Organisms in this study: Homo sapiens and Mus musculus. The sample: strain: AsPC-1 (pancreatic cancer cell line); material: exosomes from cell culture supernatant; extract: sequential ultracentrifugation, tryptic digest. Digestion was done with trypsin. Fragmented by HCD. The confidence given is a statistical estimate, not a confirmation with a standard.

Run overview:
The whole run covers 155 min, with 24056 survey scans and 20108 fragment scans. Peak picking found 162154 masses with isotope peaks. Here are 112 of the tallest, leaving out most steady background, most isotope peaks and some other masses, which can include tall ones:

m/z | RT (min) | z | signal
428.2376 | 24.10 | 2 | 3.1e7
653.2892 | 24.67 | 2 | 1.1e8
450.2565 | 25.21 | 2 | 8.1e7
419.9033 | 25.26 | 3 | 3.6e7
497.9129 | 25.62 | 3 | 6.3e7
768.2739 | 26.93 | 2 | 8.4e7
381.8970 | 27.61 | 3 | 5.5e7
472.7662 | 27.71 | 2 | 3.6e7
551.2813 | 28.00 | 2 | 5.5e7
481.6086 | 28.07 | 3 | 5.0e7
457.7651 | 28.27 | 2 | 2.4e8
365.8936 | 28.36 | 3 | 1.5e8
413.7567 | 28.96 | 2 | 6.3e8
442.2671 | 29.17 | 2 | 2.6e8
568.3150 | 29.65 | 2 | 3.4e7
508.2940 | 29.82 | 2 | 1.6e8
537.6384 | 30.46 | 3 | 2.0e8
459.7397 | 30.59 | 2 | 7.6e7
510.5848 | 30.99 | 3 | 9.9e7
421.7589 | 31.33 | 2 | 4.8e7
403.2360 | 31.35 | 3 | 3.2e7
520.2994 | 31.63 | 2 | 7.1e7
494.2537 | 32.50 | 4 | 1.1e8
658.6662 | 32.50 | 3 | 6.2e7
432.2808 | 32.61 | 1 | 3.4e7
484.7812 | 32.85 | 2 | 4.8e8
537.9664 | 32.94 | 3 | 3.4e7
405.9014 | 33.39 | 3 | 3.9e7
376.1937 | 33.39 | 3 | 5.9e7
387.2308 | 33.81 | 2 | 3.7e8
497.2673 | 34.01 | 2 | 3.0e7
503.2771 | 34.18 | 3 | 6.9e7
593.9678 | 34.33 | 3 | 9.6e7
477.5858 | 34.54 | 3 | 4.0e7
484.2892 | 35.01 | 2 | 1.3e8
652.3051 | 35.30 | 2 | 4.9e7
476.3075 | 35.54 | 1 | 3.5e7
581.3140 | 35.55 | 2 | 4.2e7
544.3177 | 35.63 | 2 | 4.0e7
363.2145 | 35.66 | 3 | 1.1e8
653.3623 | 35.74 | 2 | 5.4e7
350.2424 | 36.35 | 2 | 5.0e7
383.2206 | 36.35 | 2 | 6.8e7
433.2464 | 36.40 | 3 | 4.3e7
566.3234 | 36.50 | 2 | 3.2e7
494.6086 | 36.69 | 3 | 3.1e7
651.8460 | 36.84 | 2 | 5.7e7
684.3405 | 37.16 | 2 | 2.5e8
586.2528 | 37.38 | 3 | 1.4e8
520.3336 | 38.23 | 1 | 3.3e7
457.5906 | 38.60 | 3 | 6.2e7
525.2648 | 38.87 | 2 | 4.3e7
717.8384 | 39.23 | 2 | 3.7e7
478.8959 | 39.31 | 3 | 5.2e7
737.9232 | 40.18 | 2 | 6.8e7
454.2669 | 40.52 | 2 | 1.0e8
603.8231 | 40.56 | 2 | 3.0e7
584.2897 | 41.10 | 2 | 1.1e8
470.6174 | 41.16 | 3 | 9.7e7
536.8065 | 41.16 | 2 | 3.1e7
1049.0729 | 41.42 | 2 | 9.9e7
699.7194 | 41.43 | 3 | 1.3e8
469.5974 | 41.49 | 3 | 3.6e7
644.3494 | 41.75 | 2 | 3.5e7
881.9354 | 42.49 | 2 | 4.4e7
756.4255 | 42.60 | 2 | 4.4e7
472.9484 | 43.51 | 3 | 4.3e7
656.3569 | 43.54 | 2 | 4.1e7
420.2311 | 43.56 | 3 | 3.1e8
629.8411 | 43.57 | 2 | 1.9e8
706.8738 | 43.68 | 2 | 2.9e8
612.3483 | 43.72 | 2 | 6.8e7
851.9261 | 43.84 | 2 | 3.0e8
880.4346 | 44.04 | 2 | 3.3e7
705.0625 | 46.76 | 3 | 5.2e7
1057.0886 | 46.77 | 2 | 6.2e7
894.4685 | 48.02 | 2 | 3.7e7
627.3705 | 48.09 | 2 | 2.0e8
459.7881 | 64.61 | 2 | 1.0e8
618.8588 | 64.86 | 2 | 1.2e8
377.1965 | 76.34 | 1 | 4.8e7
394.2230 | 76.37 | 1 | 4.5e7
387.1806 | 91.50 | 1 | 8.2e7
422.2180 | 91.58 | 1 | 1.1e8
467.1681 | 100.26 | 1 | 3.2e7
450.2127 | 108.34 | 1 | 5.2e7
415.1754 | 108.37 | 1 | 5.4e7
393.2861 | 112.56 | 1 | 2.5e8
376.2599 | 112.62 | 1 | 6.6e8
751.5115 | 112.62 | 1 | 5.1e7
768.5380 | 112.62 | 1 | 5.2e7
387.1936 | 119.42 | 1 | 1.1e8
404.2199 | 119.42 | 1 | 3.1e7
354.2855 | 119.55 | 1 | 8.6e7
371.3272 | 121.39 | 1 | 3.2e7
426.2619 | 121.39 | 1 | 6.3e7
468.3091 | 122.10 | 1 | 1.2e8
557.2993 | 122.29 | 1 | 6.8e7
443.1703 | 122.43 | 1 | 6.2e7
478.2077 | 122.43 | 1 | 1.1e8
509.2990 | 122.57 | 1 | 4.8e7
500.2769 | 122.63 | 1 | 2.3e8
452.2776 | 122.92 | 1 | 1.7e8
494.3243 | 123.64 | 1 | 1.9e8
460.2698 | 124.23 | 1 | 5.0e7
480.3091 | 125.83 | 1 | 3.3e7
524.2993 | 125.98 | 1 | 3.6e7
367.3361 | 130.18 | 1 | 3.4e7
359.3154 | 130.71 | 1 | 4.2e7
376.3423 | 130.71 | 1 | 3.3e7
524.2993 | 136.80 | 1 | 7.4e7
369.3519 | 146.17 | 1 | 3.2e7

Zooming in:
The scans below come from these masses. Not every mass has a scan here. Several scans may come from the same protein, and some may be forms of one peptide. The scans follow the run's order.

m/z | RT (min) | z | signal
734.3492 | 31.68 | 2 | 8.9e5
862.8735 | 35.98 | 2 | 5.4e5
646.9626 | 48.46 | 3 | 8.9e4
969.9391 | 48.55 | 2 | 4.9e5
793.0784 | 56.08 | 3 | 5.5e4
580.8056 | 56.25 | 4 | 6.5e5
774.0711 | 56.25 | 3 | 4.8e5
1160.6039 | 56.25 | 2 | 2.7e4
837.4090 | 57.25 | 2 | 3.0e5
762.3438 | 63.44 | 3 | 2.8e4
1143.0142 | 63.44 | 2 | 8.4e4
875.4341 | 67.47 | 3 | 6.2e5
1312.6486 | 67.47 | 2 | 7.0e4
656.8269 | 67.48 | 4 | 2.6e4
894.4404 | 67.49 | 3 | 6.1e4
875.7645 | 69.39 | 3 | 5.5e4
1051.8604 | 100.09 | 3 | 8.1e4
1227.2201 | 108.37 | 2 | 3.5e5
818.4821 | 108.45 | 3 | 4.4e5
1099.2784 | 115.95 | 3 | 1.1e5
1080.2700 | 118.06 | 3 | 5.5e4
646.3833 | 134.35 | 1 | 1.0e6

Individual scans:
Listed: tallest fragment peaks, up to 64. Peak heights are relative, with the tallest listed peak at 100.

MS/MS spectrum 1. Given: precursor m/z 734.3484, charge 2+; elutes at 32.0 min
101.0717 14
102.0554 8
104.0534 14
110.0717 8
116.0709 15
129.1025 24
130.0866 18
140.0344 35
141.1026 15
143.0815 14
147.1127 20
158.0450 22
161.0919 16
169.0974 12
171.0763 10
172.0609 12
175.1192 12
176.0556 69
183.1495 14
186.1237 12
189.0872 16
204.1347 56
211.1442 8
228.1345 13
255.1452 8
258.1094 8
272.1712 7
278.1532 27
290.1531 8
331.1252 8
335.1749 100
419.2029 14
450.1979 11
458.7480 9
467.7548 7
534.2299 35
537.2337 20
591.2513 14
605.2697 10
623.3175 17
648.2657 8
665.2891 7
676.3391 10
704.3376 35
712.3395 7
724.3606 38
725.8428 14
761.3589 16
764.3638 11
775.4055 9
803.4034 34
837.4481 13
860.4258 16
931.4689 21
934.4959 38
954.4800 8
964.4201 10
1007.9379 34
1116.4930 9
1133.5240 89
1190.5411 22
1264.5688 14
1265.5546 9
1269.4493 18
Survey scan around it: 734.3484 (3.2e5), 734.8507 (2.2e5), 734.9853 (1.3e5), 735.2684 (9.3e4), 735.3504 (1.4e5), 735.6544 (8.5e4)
Ranking:
1. RFDDAVVQSDM(+57.02)K (0.55)
2. RFDDAVVQSDMK(+57.02) (0.20)
The fragments leave the site open.
Matched peaks (first sequence):
| m/z | ion |
|---|---|
| 101.0717 | Q immonium |
| 104.0534 | M immonium |
| 129.1025 | y(1)-H2O |
| 130.0866 | y(1)-NH3 |
| 147.1127 | y(1) |
| 331.1252 | internal QSD |
| 335.1749 | y(2) |
| 419.2029 | b(3) |
| 450.1979 | y(3) |
| 534.2299 | b(4) |
| 537.2337 | y(4) |
| 605.2697 | b(5) |
| 648.2657 | y(5)-NH3 |
| 665.2891 | y(5) |
| 676.3391 | a(6) |
| 704.3376 | b(6) |
| 725.8428 | precursor-NH3++ |
| 764.3638 | y(6) |
| 775.4055 | a(7) |
| 803.4034 | b(7) |
| 931.4689 | b(8) |
| 1116.4930 | b(10)-NH3 |
| 1133.5240 | b(10) |

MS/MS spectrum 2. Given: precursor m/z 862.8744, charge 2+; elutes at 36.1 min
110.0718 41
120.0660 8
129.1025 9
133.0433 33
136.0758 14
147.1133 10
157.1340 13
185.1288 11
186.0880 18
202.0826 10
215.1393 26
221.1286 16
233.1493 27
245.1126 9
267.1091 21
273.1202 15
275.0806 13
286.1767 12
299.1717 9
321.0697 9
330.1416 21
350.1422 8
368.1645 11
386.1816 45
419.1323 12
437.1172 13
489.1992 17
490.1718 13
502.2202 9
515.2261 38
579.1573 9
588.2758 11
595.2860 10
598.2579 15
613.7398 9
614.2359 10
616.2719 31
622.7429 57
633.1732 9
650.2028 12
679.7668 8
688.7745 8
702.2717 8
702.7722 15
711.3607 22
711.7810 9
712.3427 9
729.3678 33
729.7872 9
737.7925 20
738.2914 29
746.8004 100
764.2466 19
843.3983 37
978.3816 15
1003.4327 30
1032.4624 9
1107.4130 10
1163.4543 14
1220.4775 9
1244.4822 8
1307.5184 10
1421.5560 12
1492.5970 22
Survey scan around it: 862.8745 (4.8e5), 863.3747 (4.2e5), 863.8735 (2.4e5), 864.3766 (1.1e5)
Ranking:
1. TFHETLNC(+57.02)C(+57.02)GSNALT (0.99)
Matched peaks:
| m/z | ion |
|---|---|
| 110.0718 | H immonium |
| 120.0660 | y(1) |
| 133.0433 | C(cam) immonium |
| 157.1340 | internal AL-CO |
| 185.1288 | internal AL |
| 186.0880 | internal NA |
| 202.0826 | internal SN |
| 215.1393 | y(2)-H2O |
| 221.1286 | a(2) |
| 233.1493 | y(2) |
| 267.1091 | internal HE |
| 273.1202 | internal SNA |
| 275.0806 | internal NC(+57.02) |
| 286.1767 | y(3)-H2O |
| 299.1717 | internal NAL |
| 321.0697 | internal C(+57.02)C(+57.02) |
| 330.1416 | internal GSNA |
| 368.1645 | b(3)-H2O |
| 386.1816 | b(3) |
| 419.1323 | internal C(+57.02)GSN |
| 502.2202 | b(8)++ |
| 515.2261 | b(4) |
| 588.2758 | a(5) |
| 598.2579 | b(5)-H2O |
| 616.2719 | b(5) |
| 702.2717 | b(12)-H2O++ |
| 702.7722 | b(12)-NH3++ |
| 729.3678 | b(6) |
| 737.7925 | b(13)-H2O++ |
| 738.2914 | b(13)-NH3++ |
| 746.8004 | b(13)++ |
| 843.3983 | b(7) |
| 978.3816 | y(9)-H2O |
| 1003.4327 | b(8) |
| 1163.4543 | b(9) |
| 1220.4775 | b(10) |
| 1307.5184 | b(11) |
| 1421.5560 | b(12) |
| 1492.5970 | b(13) |

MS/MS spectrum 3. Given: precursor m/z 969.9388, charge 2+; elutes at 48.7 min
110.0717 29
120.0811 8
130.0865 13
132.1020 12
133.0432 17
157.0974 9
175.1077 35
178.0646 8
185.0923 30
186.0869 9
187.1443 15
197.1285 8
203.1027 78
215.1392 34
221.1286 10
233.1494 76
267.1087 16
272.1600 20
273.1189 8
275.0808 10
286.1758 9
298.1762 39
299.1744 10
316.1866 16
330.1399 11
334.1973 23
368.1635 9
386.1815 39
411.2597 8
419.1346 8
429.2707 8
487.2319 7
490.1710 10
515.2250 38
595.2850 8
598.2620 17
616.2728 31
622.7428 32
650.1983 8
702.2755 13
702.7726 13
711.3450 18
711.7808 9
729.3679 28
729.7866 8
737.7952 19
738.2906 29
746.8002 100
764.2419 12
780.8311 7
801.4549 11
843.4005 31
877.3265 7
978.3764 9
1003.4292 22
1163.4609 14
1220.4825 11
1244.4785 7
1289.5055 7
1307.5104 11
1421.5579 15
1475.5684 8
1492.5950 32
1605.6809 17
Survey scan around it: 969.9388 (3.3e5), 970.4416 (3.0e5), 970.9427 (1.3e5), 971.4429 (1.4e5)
Against scan 2, this peptide measures about 214.13 Da heavier. Recurring here: scan 2's b(7), b(8), b(9), b(10), b(11), b(12), b(13) and b(13)++. Shifted by that mass: scan 2's y(1) to 334.1973 (y(3) here).
Ranking:
1. TFHETLNC(+57.02)C(+57.02)GSNALTTL (0.99)
Matched peaks:
| m/z | ion |
|---|---|
| 110.0717 | H immonium |
| 120.0811 | F immonium |
| 132.1020 | y(1) |
| 133.0432 | C(cam) immonium |
| 175.1077 | internal TT-CO |
| 185.0923 | internal TT-H2O |
| 186.0869 | internal NA |
| 203.1027 | internal TT |
| 215.1392 | y(2)-H2O |
| 221.1286 | a(2) |
| 233.1494 | y(2) |
| 267.1087 | internal HE |
| 273.1189 | internal SNA |
| 275.0808 | internal NC(+57.02) |
| 286.1758 | internal ALT |
| 316.1866 | y(3)-H2O |
| 330.1399 | internal GSNA |
| 334.1973 | y(3) |
| 386.1815 | b(3) |
| 419.1346 | internal C(+57.02)GSN |
| 429.2707 | y(4)-H2O |
| 487.2319 | a(4) |
| 515.2250 | b(4) |
| 598.2620 | b(5)-H2O |
| 616.2728 | b(5) |
| 702.2755 | b(12)-H2O++ |
| 702.7726 | b(12)-NH3++ |
| 711.3450 | b(6)-H2O |
| 737.7952 | b(13)-H2O++ |
| 738.2906 | b(13)-NH3++ |
| 746.8002 | b(13)++ |
| 843.4005 | b(7) |
| 1003.4292 | b(8) |
| 1163.4609 | b(9) |
| 1220.4825 | b(10) |
| 1289.5055 | b(11)-H2O |
| 1307.5104 | b(11) |
| 1421.5579 | b(12) |
| 1475.5684 | b(13)-NH3 |
| 1492.5950 | b(13) |
| 1605.6809 | b(14) |

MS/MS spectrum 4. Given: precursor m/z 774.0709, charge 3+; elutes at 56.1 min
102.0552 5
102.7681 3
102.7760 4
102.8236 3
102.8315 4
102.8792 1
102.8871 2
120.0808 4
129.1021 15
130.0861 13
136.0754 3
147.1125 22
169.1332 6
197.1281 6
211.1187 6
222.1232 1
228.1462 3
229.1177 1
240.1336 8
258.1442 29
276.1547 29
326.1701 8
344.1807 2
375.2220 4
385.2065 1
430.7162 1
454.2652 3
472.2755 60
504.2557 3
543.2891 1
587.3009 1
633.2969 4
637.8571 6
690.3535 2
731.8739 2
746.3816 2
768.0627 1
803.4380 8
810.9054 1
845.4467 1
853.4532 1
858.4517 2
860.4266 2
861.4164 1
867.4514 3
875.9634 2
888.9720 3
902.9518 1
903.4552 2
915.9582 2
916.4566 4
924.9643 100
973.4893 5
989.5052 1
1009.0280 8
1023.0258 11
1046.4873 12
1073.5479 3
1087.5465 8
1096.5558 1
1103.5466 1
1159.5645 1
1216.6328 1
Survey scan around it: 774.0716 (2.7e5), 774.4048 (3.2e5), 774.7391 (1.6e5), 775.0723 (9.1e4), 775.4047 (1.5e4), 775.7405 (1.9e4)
Ranking:
1. ARFEELNADLFRGTLDPVEK (0.99)
Matched peaks:
| m/z | ion |
|---|---|
| 102.0552 | E immonium |
| 120.0808 | F immonium |
| 129.1021 | y(1)-H2O |
| 130.0861 | y(1)-NH3 |
| 147.1125 | y(1) |
| 169.1332 | internal PV-CO |
| 197.1281 | internal PV |
| 211.1187 | b(2)-NH3 |
| 228.1462 | b(2) |
| 229.1177 | internal DL |
| 258.1442 | y(2)-H2O |
| 276.1547 | y(2) |
| 326.1701 | internal LDP |
| 375.2220 | y(3) |
| 430.7162 | b(7)++ |
| 454.2652 | y(4)-H2O |
| 472.2755 | y(4) |
| 504.2557 | b(4) |
| 587.3009 | y(5) |
| 633.2969 | b(5) |
| 637.8571 | y(11)++ |
| 731.8739 | b(12)++ |
| 746.3816 | b(6) |
| 768.0627 | precursor-H2O+++ |
| 810.9054 | b(14)++ |
| 858.4517 | y(8) |
| 860.4266 | b(7) |
| 867.4514 | b(15)++ |
| 915.9582 | b(16)-H2O++ |
| 916.4566 | b(16)-NH3++ |
| 924.9643 | b(16)++ |
| 973.4893 | b(17)++ |
| 1023.0258 | b(18)++ |
| 1046.4873 | b(9) |
| 1087.5465 | b(19)++ |
| 1159.5645 | b(10) |

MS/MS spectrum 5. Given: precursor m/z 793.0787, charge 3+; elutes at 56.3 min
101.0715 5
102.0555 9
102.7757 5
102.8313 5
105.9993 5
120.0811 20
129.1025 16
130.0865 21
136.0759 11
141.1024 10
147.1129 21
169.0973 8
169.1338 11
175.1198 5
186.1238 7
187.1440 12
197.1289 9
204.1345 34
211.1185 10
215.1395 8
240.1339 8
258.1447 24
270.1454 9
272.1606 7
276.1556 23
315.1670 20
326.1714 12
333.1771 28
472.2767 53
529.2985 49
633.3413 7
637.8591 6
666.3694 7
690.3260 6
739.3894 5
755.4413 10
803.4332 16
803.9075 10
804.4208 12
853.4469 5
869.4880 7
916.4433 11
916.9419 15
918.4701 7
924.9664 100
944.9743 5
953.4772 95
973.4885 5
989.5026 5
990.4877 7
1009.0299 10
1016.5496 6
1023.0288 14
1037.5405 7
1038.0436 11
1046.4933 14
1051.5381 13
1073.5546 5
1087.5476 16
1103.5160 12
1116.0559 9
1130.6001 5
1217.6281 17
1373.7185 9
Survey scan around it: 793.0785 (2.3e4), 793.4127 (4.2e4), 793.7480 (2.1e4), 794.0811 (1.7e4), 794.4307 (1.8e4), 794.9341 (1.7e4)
Ranking:
1. ARFE(+57.02)ELNADLFRGTLDPVEK (0.10)
2. ARFEE(+57.02)LNADLFRGTLDPVEK (0.10)
3. ARFEELNADLFRGTLDPVE(+57.02)K (0.05)
The fragments leave the site open.
Matched peaks (first sequence):
| m/z | ion |
|---|---|
| 102.0555 | E immonium |
| 120.0811 | F immonium |
| 129.1025 | y(1)-H2O |
| 130.0865 | y(1)-NH3 |
| 147.1129 | y(1) |
| 211.1185 | b(2)-NH3 |
| 258.1447 | y(2)-H2O |
| 272.1606 | internal GTL |
| 276.1556 | y(2) |
| 326.1714 | internal LDP |
| 472.2767 | y(4) |
| 637.8591 | y(11)++ |
| 690.3260 | b(5) |
| 953.4772 | b(16)++ |
| 1051.5381 | b(18)++ |
| 1103.5160 | b(9) |
| 1116.0559 | b(19)++ |

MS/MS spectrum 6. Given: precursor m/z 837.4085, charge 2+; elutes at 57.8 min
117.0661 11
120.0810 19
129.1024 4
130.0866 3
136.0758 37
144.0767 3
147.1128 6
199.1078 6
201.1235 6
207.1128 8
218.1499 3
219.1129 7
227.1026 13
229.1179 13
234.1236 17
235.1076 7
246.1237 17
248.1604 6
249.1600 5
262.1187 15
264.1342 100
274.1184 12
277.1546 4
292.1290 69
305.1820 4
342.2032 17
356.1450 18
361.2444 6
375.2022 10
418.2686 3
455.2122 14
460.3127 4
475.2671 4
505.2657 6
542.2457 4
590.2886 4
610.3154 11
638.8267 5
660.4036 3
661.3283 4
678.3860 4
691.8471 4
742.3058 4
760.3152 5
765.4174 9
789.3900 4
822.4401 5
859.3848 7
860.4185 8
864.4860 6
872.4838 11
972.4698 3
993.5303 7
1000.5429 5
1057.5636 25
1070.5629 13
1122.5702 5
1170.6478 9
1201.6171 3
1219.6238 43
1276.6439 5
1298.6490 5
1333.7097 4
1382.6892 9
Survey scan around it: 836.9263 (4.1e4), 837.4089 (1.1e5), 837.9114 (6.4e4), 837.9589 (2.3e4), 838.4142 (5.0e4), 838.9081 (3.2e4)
Ranking: no reliable match

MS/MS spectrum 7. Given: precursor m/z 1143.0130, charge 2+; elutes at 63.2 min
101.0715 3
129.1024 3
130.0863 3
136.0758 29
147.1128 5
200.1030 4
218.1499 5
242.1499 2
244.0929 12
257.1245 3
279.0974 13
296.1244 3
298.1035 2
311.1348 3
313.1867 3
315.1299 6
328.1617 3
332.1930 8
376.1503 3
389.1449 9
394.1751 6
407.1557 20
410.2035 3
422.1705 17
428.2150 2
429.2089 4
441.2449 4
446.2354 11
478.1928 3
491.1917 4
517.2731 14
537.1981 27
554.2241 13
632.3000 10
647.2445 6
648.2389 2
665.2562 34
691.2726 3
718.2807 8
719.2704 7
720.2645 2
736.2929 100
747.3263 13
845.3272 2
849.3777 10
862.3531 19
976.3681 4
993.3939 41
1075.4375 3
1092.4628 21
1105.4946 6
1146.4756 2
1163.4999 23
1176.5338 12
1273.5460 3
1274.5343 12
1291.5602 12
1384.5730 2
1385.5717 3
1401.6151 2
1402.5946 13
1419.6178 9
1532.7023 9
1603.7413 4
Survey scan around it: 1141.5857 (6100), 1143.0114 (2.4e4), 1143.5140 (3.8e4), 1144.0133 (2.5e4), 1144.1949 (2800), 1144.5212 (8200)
Ranking:
1. QFYDQALQQAVMDDDANNAK (0.99)
Matched peaks:
| m/z | ion |
|---|---|
| 101.0715 | a(1) |
| 129.1024 | y(1)-H2O |
| 130.0863 | y(1)-NH3 |
| 136.0758 | Y immonium |
| 147.1128 | y(1) |
| 200.1030 | internal QA |
| 218.1499 | y(2) |
| 242.1499 | internal LQ |
| 244.0929 | internal DQ |
| 257.1245 | internal QQ |
| 279.0974 | internal YD |
| 313.1867 | internal QAL |
| 315.1299 | internal DQA |
| 328.1617 | internal QQA |
| 332.1930 | y(3) |
| 407.1557 | internal YDQ |
| 422.1705 | b(3)-NH3 |
| 428.2150 | internal DQAL |
| 429.2089 | y(4)-NH3 |
| 441.2449 | internal QALQ |
| 446.2354 | y(4) |
| 478.1928 | internal YDQA |
| 517.2731 | y(5) |
| 537.1981 | b(4)-NH3 |
| 554.2241 | b(4) |
| 632.3000 | y(6) |
| 665.2562 | b(5)-NH3 |
| 736.2929 | b(6)-NH3 |
| 747.3263 | y(7) |
| 845.3272 | y(8)-NH3 |
| 849.3777 | b(7)-NH3 |
| 862.3531 | y(8) |
| 976.3681 | y(9)-NH3 |
| 993.3939 | y(9) |
| 1075.4375 | y(10)-NH3 |
| 1092.4628 | y(10) |
| 1105.4946 | b(9)-NH3 |
| 1146.4756 | y(11)-NH3 |
| 1163.4999 | y(11) |
| 1176.5338 | b(10)-NH3 |
| 1273.5460 | y(12)-H2O |
| 1274.5343 | y(12)-NH3 |
| 1291.5602 | y(12) |
| 1401.6151 | y(13)-H2O |
| 1402.5946 | y(13)-NH3 |
| 1419.6178 | y(13) |
| 1532.7023 | y(14) |
| 1603.7413 | y(15) |

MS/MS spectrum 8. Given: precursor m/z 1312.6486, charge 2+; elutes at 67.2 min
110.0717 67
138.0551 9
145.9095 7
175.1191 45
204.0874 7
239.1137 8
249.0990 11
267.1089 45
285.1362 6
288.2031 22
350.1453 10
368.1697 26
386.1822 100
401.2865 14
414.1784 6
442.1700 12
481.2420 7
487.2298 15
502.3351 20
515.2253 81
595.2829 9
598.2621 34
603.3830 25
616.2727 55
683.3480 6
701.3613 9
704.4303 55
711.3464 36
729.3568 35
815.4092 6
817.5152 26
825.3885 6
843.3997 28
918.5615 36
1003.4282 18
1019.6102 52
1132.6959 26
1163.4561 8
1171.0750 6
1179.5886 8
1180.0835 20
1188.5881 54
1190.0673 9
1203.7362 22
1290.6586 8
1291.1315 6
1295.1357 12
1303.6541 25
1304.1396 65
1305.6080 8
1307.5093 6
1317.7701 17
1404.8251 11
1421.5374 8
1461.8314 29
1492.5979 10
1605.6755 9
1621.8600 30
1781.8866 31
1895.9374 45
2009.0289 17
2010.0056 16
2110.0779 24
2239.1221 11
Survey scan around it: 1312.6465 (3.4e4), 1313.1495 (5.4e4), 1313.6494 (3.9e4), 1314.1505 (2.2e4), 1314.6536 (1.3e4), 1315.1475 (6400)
Relative to scan 3, this peptide measures about 685.42 Da heavier. Shared peaks include that scan's b(4), b(5), b(7), b(8), b(9), b(11), b(13) and b(14). Shifted by that mass: scan 3's y(1) to 817.5152 (y(7) here), y(2) to 918.5615 (y(8) here), y(3) to 1019.6102 (y(9) here).
Ranking:
1. TFHETLNC(+57.02)C(+57.02)GSNALTTLTTTILR (0.99)
Matched peaks:
| m/z | ion |
|---|---|
| 110.0717 | H immonium |
| 175.1191 | y(1) |
| 239.1137 | internal HE-CO |
| 249.0990 | internal HE-H2O |
| 267.1089 | internal HE |
| 285.1362 | internal FH |
| 288.2031 | y(2) |
| 368.1697 | b(3)-H2O |
| 386.1822 | b(3) |
| 401.2865 | y(3) |
| 414.1784 | internal FHE |
| 481.2420 | internal HETL |
| 487.2298 | a(4) |
| 502.3351 | y(4) |
| 515.2253 | b(4) |
| 598.2621 | b(5)-H2O |
| 603.3830 | y(5) |
| 616.2727 | b(5) |
| 701.3613 | a(6) |
| 704.4303 | y(6) |
| 711.3464 | b(6)-H2O |
| 729.3568 | b(6) |
| 815.4092 | a(7) |
| 817.5152 | y(7) |
| 825.3885 | b(7)-H2O |
| 843.3997 | b(7) |
| 918.5615 | y(8) |
| 1003.4282 | b(8) |
| 1019.6102 | y(9) |
| 1132.6959 | y(10) |
| 1163.4561 | b(9) |
| 1179.5886 | y(21)-H2O++ |
| 1180.0835 | y(21)-NH3++ |
| 1188.5881 | y(21)++ |
| 1203.7362 | y(11) |
| 1304.1396 | precursor-NH3++ |
| 1307.5093 | b(11) |
| 1317.7701 | y(12) |
| 1461.8314 | y(14) |
| 1492.5979 | b(13) |
| 1605.6755 | b(14) |
| 1621.8600 | y(15) |
| 1781.8866 | y(16) |
| 1895.9374 | y(17) |
| 2009.0289 | y(18) |
| 2110.0779 | y(19) |
| 2239.1221 | y(20) |

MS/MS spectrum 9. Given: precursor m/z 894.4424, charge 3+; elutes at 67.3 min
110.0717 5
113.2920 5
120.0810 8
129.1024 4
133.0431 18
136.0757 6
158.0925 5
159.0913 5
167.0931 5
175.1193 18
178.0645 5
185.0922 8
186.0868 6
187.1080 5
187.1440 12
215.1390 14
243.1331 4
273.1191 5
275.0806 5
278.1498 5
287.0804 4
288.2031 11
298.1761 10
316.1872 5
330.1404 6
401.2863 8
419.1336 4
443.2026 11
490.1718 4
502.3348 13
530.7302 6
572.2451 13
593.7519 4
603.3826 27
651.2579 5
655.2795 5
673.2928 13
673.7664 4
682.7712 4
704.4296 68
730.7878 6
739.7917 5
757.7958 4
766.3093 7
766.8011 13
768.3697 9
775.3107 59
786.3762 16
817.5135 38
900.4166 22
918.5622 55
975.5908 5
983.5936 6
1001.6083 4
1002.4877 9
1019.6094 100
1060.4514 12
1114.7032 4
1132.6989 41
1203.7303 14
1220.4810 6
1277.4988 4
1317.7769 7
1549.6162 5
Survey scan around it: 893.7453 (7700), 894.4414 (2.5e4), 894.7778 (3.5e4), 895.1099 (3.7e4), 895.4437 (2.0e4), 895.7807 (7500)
Ranking:
1. TFH(+57.02)ETLNC(+57.02)C(+57.02)GSNALTTLTTTILR (0.50)
2. (+57.02)-TFHETLNC(+57.02)C(+57.02)GSNALTTLTTTILR (0.20)
The fragments leave the site open.
Matched peaks (first sequence):
| m/z | ion |
|---|---|
| 110.0717 | H immonium |
| 120.0810 | F immonium |
| 133.0431 | C(cam) immonium |
| 158.0925 | y(1)-NH3 |
| 175.1193 | y(1) |
| 186.0868 | internal NA |
| 187.1440 | internal TL-CO |
| 215.1390 | internal TL |
| 273.1191 | internal SNA |
| 275.0806 | internal NC(+57.02) |
| 288.2031 | y(2) |
| 298.1761 | internal LTT-H2O |
| 316.1872 | internal LTT |
| 330.1404 | internal GSNA |
| 401.2863 | y(3) |
| 419.1336 | internal C(+57.02)GSN |
| 443.2026 | b(3) |
| 502.3348 | y(4) |
| 530.7302 | b(8)++ |
| 572.2451 | b(4) |
| 603.3826 | y(5) |
| 655.2795 | b(5)-H2O |
| 673.2928 | b(5) |
| 673.7664 | b(11)-H2O++ |
| 682.7712 | b(11)++ |
| 704.4296 | y(6) |
| 730.7878 | b(12)-H2O++ |
| 739.7917 | b(12)++ |
| 766.3093 | b(13)-H2O++ |
| 766.8011 | b(13)-NH3++ |
| 768.3697 | b(6)-H2O |
| 775.3107 | b(13)++ |
| 786.3762 | b(6) |
| 817.5135 | y(7) |
| 900.4166 | b(7) |
| 918.5622 | y(8) |
| 1019.6094 | y(9) |
| 1060.4514 | b(8) |
| 1132.6989 | y(10) |
| 1203.7303 | y(11) |
| 1220.4810 | b(9) |
| 1277.4988 | b(10) |
| 1317.7769 | y(12) |
| 1549.6162 | b(13) |

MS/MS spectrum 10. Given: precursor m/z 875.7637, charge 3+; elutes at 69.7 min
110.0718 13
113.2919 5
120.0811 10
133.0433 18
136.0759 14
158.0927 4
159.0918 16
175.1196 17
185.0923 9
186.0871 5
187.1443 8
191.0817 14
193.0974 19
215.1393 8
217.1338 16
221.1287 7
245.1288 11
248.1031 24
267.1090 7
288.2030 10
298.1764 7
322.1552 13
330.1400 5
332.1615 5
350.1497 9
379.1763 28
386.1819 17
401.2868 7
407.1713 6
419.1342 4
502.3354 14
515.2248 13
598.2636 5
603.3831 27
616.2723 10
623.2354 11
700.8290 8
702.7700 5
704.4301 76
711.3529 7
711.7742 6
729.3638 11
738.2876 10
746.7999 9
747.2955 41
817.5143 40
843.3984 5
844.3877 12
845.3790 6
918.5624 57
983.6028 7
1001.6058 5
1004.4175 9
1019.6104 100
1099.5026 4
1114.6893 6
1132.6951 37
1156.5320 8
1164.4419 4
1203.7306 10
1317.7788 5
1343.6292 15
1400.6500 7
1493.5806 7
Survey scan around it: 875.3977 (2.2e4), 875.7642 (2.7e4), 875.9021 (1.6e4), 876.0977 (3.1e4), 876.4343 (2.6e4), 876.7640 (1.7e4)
Relative to scan 8, this peptide measures about 0.99 Da heavier. Shared peaks include scan 8's y(5), y(6), y(7), y(8), y(9), y(10), y(11) and y(12). Shifted by that mass: scan 8's b(7) to 844.3877, b(8) to 1004.4175, b(9) to 1164.4419, b(13) to 1493.5806.
Ranking:
1. TFHETLN(+0.98)C(+57.02)C(+57.02)GSNALTTLTTTILR (0.99)
Matched peaks:
| m/z | ion |
|---|---|
| 110.0718 | H immonium |
| 120.0811 | F immonium |
| 133.0433 | C(cam) immonium |
| 158.0927 | y(1)-NH3 |
| 175.1196 | y(1) |
| 186.0871 | internal NA |
| 187.1443 | internal TL-CO |
| 215.1393 | internal TL |
| 221.1287 | a(2) |
| 267.1090 | internal HE |
| 288.2030 | y(2) |
| 330.1400 | internal GSNA |
| 386.1819 | b(3) |
| 401.2868 | y(3) |
| 419.1342 | internal C(+57.02)GSN |
| 502.3354 | y(4) |
| 515.2248 | b(4) |
| 598.2636 | b(5)-H2O |
| 603.3831 | y(5) |
| 616.2723 | b(5) |
| 702.7700 | b(12)-H2O++ |
| 704.4301 | y(6) |
| 711.3529 | b(6)-H2O |
| 711.7742 | b(12)++ |
| 729.3638 | b(6) |
| 738.2876 | b(13)-H2O++ |
| 747.2955 | b(13)++ |
| 817.5143 | y(7) |
| 844.3877 | b(7) |
| 918.5624 | y(8) |
| 1001.6058 | y(9)-H2O |
| 1004.4175 | b(8) |
| 1019.6104 | y(9) |
| 1114.6893 | y(10)-H2O |
| 1132.6951 | y(10) |
| 1164.4419 | b(9) |
| 1203.7306 | y(11) |
| 1317.7788 | y(12) |
| 1493.5806 | b(13) |

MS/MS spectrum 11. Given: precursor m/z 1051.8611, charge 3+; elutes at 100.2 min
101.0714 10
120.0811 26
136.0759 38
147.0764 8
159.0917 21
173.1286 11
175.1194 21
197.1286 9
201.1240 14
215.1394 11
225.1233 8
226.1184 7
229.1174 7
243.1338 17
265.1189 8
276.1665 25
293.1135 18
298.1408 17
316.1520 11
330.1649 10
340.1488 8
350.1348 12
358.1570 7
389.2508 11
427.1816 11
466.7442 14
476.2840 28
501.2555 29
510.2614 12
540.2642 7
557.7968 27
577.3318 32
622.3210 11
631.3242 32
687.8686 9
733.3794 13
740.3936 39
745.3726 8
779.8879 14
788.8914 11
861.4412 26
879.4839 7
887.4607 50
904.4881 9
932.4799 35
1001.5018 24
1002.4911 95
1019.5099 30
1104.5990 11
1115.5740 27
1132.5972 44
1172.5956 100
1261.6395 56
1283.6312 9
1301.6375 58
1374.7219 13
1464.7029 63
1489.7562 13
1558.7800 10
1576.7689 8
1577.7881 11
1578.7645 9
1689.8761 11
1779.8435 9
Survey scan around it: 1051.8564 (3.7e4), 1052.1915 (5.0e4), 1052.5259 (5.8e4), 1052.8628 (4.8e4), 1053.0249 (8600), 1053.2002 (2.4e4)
Ranking:
1. RTLSSSTQASIEIDSLYEGIDFYTSITR (0.99)
Matched peaks:
| m/z | ion |
|---|---|
| 101.0714 | Q immonium |
| 120.0811 | F immonium |
| 136.0759 | Y immonium |
| 173.1286 | internal LS-CO |
| 175.1194 | y(1) |
| 197.1286 | internal TL-H2O |
| 201.1240 | internal LS |
| 215.1394 | internal TL |
| 225.1233 | internal IE-H2O |
| 229.1174 | internal ID |
| 243.1338 | internal IE |
| 265.1189 | internal YT |
| 276.1665 | y(2) |
| 293.1135 | internal YE |
| 298.1408 | internal IDS-H2O |
| 316.1520 | internal IDS |
| 330.1649 | internal SIE |
| 350.1348 | internal YEG |
| 389.2508 | y(3) |
| 466.7442 | b(9)++ |
| 476.2840 | y(4) |
| 501.2555 | b(10)-H2O++ |
| 510.2614 | b(10)++ |
| 557.7968 | b(11)-H2O++ |
| 577.3318 | y(5) |
| 622.3210 | b(12)-H2O++ |
| 631.3242 | b(12)++ |
| 687.8686 | b(13)++ |
| 733.3794 | b(7) |
| 740.3936 | y(6) |
| 745.3726 | b(14)++ |
| 779.8879 | b(15)-H2O++ |
| 788.8914 | b(15)++ |
| 861.4412 | b(8) |
| 887.4607 | y(7) |
| 904.4881 | a(9) |
| 932.4799 | b(9) |
| 1001.5018 | b(10)-H2O |
| 1002.4911 | y(8) |
| 1019.5099 | b(10) |
| 1104.5990 | a(11) |
| 1115.5740 | y(9) |
| 1132.5972 | b(11) |
| 1172.5956 | y(10) |
| 1261.6395 | b(12) |
| 1283.6312 | y(11)-H2O |
| 1301.6375 | y(11) |
| 1374.7219 | b(13) |
| 1464.7029 | y(12) |
| 1489.7562 | b(14) |
| 1558.7800 | b(15)-H2O |
| 1576.7689 | b(15) |
| 1577.7881 | y(13) |
| 1689.8761 | b(16) |
| 1779.8435 | y(15) |

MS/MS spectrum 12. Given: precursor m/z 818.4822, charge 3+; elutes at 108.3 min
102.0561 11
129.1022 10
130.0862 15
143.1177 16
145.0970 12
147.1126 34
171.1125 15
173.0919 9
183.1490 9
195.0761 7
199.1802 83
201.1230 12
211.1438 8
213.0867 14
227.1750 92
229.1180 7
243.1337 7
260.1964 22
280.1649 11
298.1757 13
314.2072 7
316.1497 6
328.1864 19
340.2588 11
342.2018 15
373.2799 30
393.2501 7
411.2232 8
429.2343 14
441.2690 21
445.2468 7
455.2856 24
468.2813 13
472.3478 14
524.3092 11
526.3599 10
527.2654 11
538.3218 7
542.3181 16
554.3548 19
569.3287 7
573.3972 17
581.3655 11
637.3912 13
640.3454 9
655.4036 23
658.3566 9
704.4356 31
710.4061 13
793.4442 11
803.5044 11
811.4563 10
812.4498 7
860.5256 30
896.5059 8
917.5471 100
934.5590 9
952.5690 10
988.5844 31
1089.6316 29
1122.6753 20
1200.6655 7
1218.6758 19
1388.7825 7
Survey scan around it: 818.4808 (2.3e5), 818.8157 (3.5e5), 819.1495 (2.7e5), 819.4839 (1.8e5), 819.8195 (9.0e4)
Ranking:
1. LLLDVTPLSLGIETAGGVMTVLIK (0.99)
Matched peaks:
| m/z | ion |
|---|---|
| 102.0561 | E immonium |
| 129.1022 | y(1)-H2O |
| 130.0862 | y(1)-NH3 |
| 143.1177 | internal LG-CO |
| 145.0970 | internal TA-CO |
| 147.1126 | y(1) |
| 171.1125 | internal LG |
| 173.0919 | internal TA |
| 183.1490 | internal PL-CO |
| 199.1802 | a(2) |
| 201.1230 | internal VT |
| 211.1438 | internal PL |
| 227.1750 | b(2) |
| 229.1180 | internal LD |
| 243.1337 | internal IE |
| 260.1964 | y(2) |
| 280.1649 | internal VTP-H2O |
| 298.1757 | internal VTP |
| 314.2072 | internal LSL |
| 316.1497 | internal DVT |
| 328.1864 | internal LDV |
| 340.2588 | b(3) |
| 342.2018 | internal LLD |
| 373.2799 | y(3) |
| 393.2501 | y(7)-H2O++ |
| 429.2343 | internal LDVT |
| 441.2690 | internal LLDV |
| 445.2468 | internal MTVL |
| 455.2856 | b(4) |
| 468.2813 | internal PLSLG |
| 472.3478 | y(4) |
| 526.3599 | a(5) |
| 554.3548 | b(5) |
| 573.3972 | y(5) |
| 581.3655 | internal PLSLGI |
| 637.3912 | b(6)-H2O |
| 655.4036 | b(6) |
| 704.4356 | y(6) |
| 803.5044 | y(7) |
| 860.5256 | y(8) |
| 917.5471 | y(9) |
| 934.5590 | b(9)-H2O |
| 952.5690 | b(9) |
| 988.5844 | y(10) |
| 1089.6316 | y(11) |
| 1122.6753 | b(11) |
| 1200.6655 | y(12)-H2O |
| 1218.6758 | y(12) |
| 1388.7825 | y(14) |

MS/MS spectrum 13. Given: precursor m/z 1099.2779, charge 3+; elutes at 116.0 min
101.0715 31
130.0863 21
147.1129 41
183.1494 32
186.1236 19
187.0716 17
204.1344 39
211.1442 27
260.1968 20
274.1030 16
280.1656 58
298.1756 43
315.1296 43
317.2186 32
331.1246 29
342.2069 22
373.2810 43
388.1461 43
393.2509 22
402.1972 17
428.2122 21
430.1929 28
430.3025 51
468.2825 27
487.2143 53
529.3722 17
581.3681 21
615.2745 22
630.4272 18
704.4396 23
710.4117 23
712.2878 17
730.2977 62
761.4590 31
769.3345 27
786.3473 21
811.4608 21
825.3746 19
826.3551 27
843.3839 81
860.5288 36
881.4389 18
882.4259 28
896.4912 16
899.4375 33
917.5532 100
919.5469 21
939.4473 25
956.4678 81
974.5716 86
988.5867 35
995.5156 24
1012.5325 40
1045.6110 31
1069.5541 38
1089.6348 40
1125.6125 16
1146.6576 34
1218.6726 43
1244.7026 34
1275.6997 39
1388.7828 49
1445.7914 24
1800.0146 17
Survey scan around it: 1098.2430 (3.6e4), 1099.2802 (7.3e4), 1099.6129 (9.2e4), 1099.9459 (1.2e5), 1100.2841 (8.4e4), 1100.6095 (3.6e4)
Ranking: no confident match

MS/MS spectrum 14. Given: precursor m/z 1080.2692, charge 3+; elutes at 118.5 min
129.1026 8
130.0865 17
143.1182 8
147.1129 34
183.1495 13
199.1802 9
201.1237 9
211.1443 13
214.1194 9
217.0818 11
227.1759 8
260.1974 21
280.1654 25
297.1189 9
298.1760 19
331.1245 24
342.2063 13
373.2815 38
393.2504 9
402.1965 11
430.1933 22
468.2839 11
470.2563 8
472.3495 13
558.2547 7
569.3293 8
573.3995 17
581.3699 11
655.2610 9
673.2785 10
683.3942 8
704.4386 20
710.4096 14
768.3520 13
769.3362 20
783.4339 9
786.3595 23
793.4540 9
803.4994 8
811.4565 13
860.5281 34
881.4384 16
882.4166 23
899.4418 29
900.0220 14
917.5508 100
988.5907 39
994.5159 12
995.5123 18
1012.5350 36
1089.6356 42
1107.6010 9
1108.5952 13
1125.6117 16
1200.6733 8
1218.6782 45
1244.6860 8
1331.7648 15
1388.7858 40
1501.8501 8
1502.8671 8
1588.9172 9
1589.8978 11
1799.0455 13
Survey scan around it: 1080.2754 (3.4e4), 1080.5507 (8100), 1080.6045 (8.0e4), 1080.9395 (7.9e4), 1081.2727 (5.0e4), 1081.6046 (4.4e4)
Relative to scan 12, this peptide measures about 785.36 Da heavier. Shared peaks include scan 12's y(6), y(7), y(8), y(9), y(10), y(11), y(12) and y(14). Moved by the same mass: scan 12's b(2) to 1012.5350 (b(9) here), b(3) to 1125.6117 (b(10) here).
Ranking:
1. SENVQDLLLLDVTPLSLGIETAGGVMTVLIK (0.99)
Matched peaks:
| m/z | ion |
|---|---|
| 129.1026 | y(1)-H2O |
| 130.0865 | y(1)-NH3 |
| 147.1129 | y(1) |
| 183.1495 | internal PL-CO |
| 199.1802 | internal LL-CO |
| 201.1237 | internal VT |
| 211.1443 | internal PL |
| 214.1194 | internal NV |
| 217.0818 | b(2) |
| 227.1759 | internal LL |
| 260.1974 | y(2) |
| 280.1654 | internal VTP-H2O |
| 298.1760 | internal VTP |
| 331.1245 | b(3) |
| 373.2815 | y(3) |
| 393.2504 | y(7)-H2O++ |
| 402.1965 | a(4) |
| 430.1933 | b(4) |
| 468.2839 | internal PLSLG |
| 472.3495 | y(4) |
| 558.2547 | b(5) |
| 573.3995 | y(5) |
| 581.3699 | internal PLSLGI |
| 655.2610 | b(6)-H2O |
| 673.2785 | b(6) |
| 704.4386 | y(6) |
| 768.3520 | b(7)-H2O |
| 769.3362 | b(7)-NH3 |
| 786.3595 | b(7) |
| 803.4994 | y(7) |
| 860.5281 | y(8) |
| 881.4384 | b(8)-H2O |
| 882.4166 | b(8)-NH3 |
| 899.4418 | b(8) |
| 900.0220 | y(18)++ |
| 917.5508 | y(9) |
| 988.5907 | y(10) |
| 994.5159 | b(9)-H2O |
| 995.5123 | b(9)-NH3 |
| 1012.5350 | b(9) |
| 1089.6356 | y(11) |
| 1107.6010 | b(10)-H2O |
| 1108.5952 | b(10)-NH3 |
| 1125.6117 | b(10) |
| 1200.6733 | y(12)-H2O |
| 1218.6782 | y(12) |
| 1331.7648 | y(13) |
| 1388.7858 | y(14) |
| 1501.8501 | y(15) |
| 1502.8671 | y(29)-H2O++ |
| 1588.9172 | y(16) |
| 1799.0455 | y(18) |

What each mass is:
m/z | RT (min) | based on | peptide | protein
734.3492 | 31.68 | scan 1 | RFDDAVVQSDM(+57.02)K (uncertain) | HSPA8, if the peptide is right
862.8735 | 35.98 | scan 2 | TFHETLNC(+57.02)C(+57.02)GSNALT | Cd81
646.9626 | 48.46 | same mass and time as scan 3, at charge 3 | TFHETLNC(+57.02)C(+57.02)GSNALTTL | Cd81
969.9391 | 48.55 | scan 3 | TFHETLNC(+57.02)C(+57.02)GSNALTTL | Cd81
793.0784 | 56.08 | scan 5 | ARFE(+57.02)ELNADLFRGTLDPVEK (only a guess) | HSPA8, if the peptide is right
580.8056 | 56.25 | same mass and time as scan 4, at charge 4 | ARFEELNADLFRGTLDPVEK | HSPA8
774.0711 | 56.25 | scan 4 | ARFEELNADLFRGTLDPVEK | HSPA8
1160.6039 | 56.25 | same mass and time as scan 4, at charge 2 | ARFEELNADLFRGTLDPVEK | HSPA8
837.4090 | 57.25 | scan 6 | unknown | -
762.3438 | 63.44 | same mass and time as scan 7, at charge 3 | QFYDQALQQAVMDDDANNAK | Cd81
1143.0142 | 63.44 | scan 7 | QFYDQALQQAVMDDDANNAK | Cd81
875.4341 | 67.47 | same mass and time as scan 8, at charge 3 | TFHETLNC(+57.02)C(+57.02)GSNALTTLTTTILR | Cd81
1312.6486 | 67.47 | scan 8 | TFHETLNC(+57.02)C(+57.02)GSNALTTLTTTILR | Cd81
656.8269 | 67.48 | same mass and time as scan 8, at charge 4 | TFHETLNC(+57.02)C(+57.02)GSNALTTLTTTILR | Cd81
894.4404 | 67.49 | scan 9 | TFH(+57.02)ETLNC(+57.02)C(+57.02)GSNALTTLTTTILR (only a guess) | Cd81, if the peptide is right
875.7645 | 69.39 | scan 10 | TFHETLN(+0.98)C(+57.02)C(+57.02)GSNALTTLTTTILR | Cd81
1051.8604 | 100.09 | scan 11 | RTLSSSTQASIEIDSLYEGIDFYTSITR | HSPA8
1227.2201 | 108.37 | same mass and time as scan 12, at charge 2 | LLLDVTPLSLGIETAGGVMTVLIK | HSPA8
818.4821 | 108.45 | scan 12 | LLLDVTPLSLGIETAGGVMTVLIK | HSPA8
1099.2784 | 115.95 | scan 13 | unknown | -
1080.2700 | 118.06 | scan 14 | SENVQDLLLLDVTPLSLGIETAGGVMTVLIK | HSPA8
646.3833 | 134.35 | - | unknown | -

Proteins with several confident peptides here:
- Scans 2, 3, 7, 8 and 10: 4 peptides of CD81 antigen (Cd81, P35762, Mus musculus). These scans cover residues 125-144 and 149-171 of its 236 residues. Scan 9 may belong here too.
- Scans 4, 11, 12 and 14: 4 peptides of Heat shock cognate 71 kDa protein (HSPA8, P11142, Homo sapiens). These scans cover residues 272-319 and 385-415 of its 646 residues. Scans 1 and 5 may belong here too.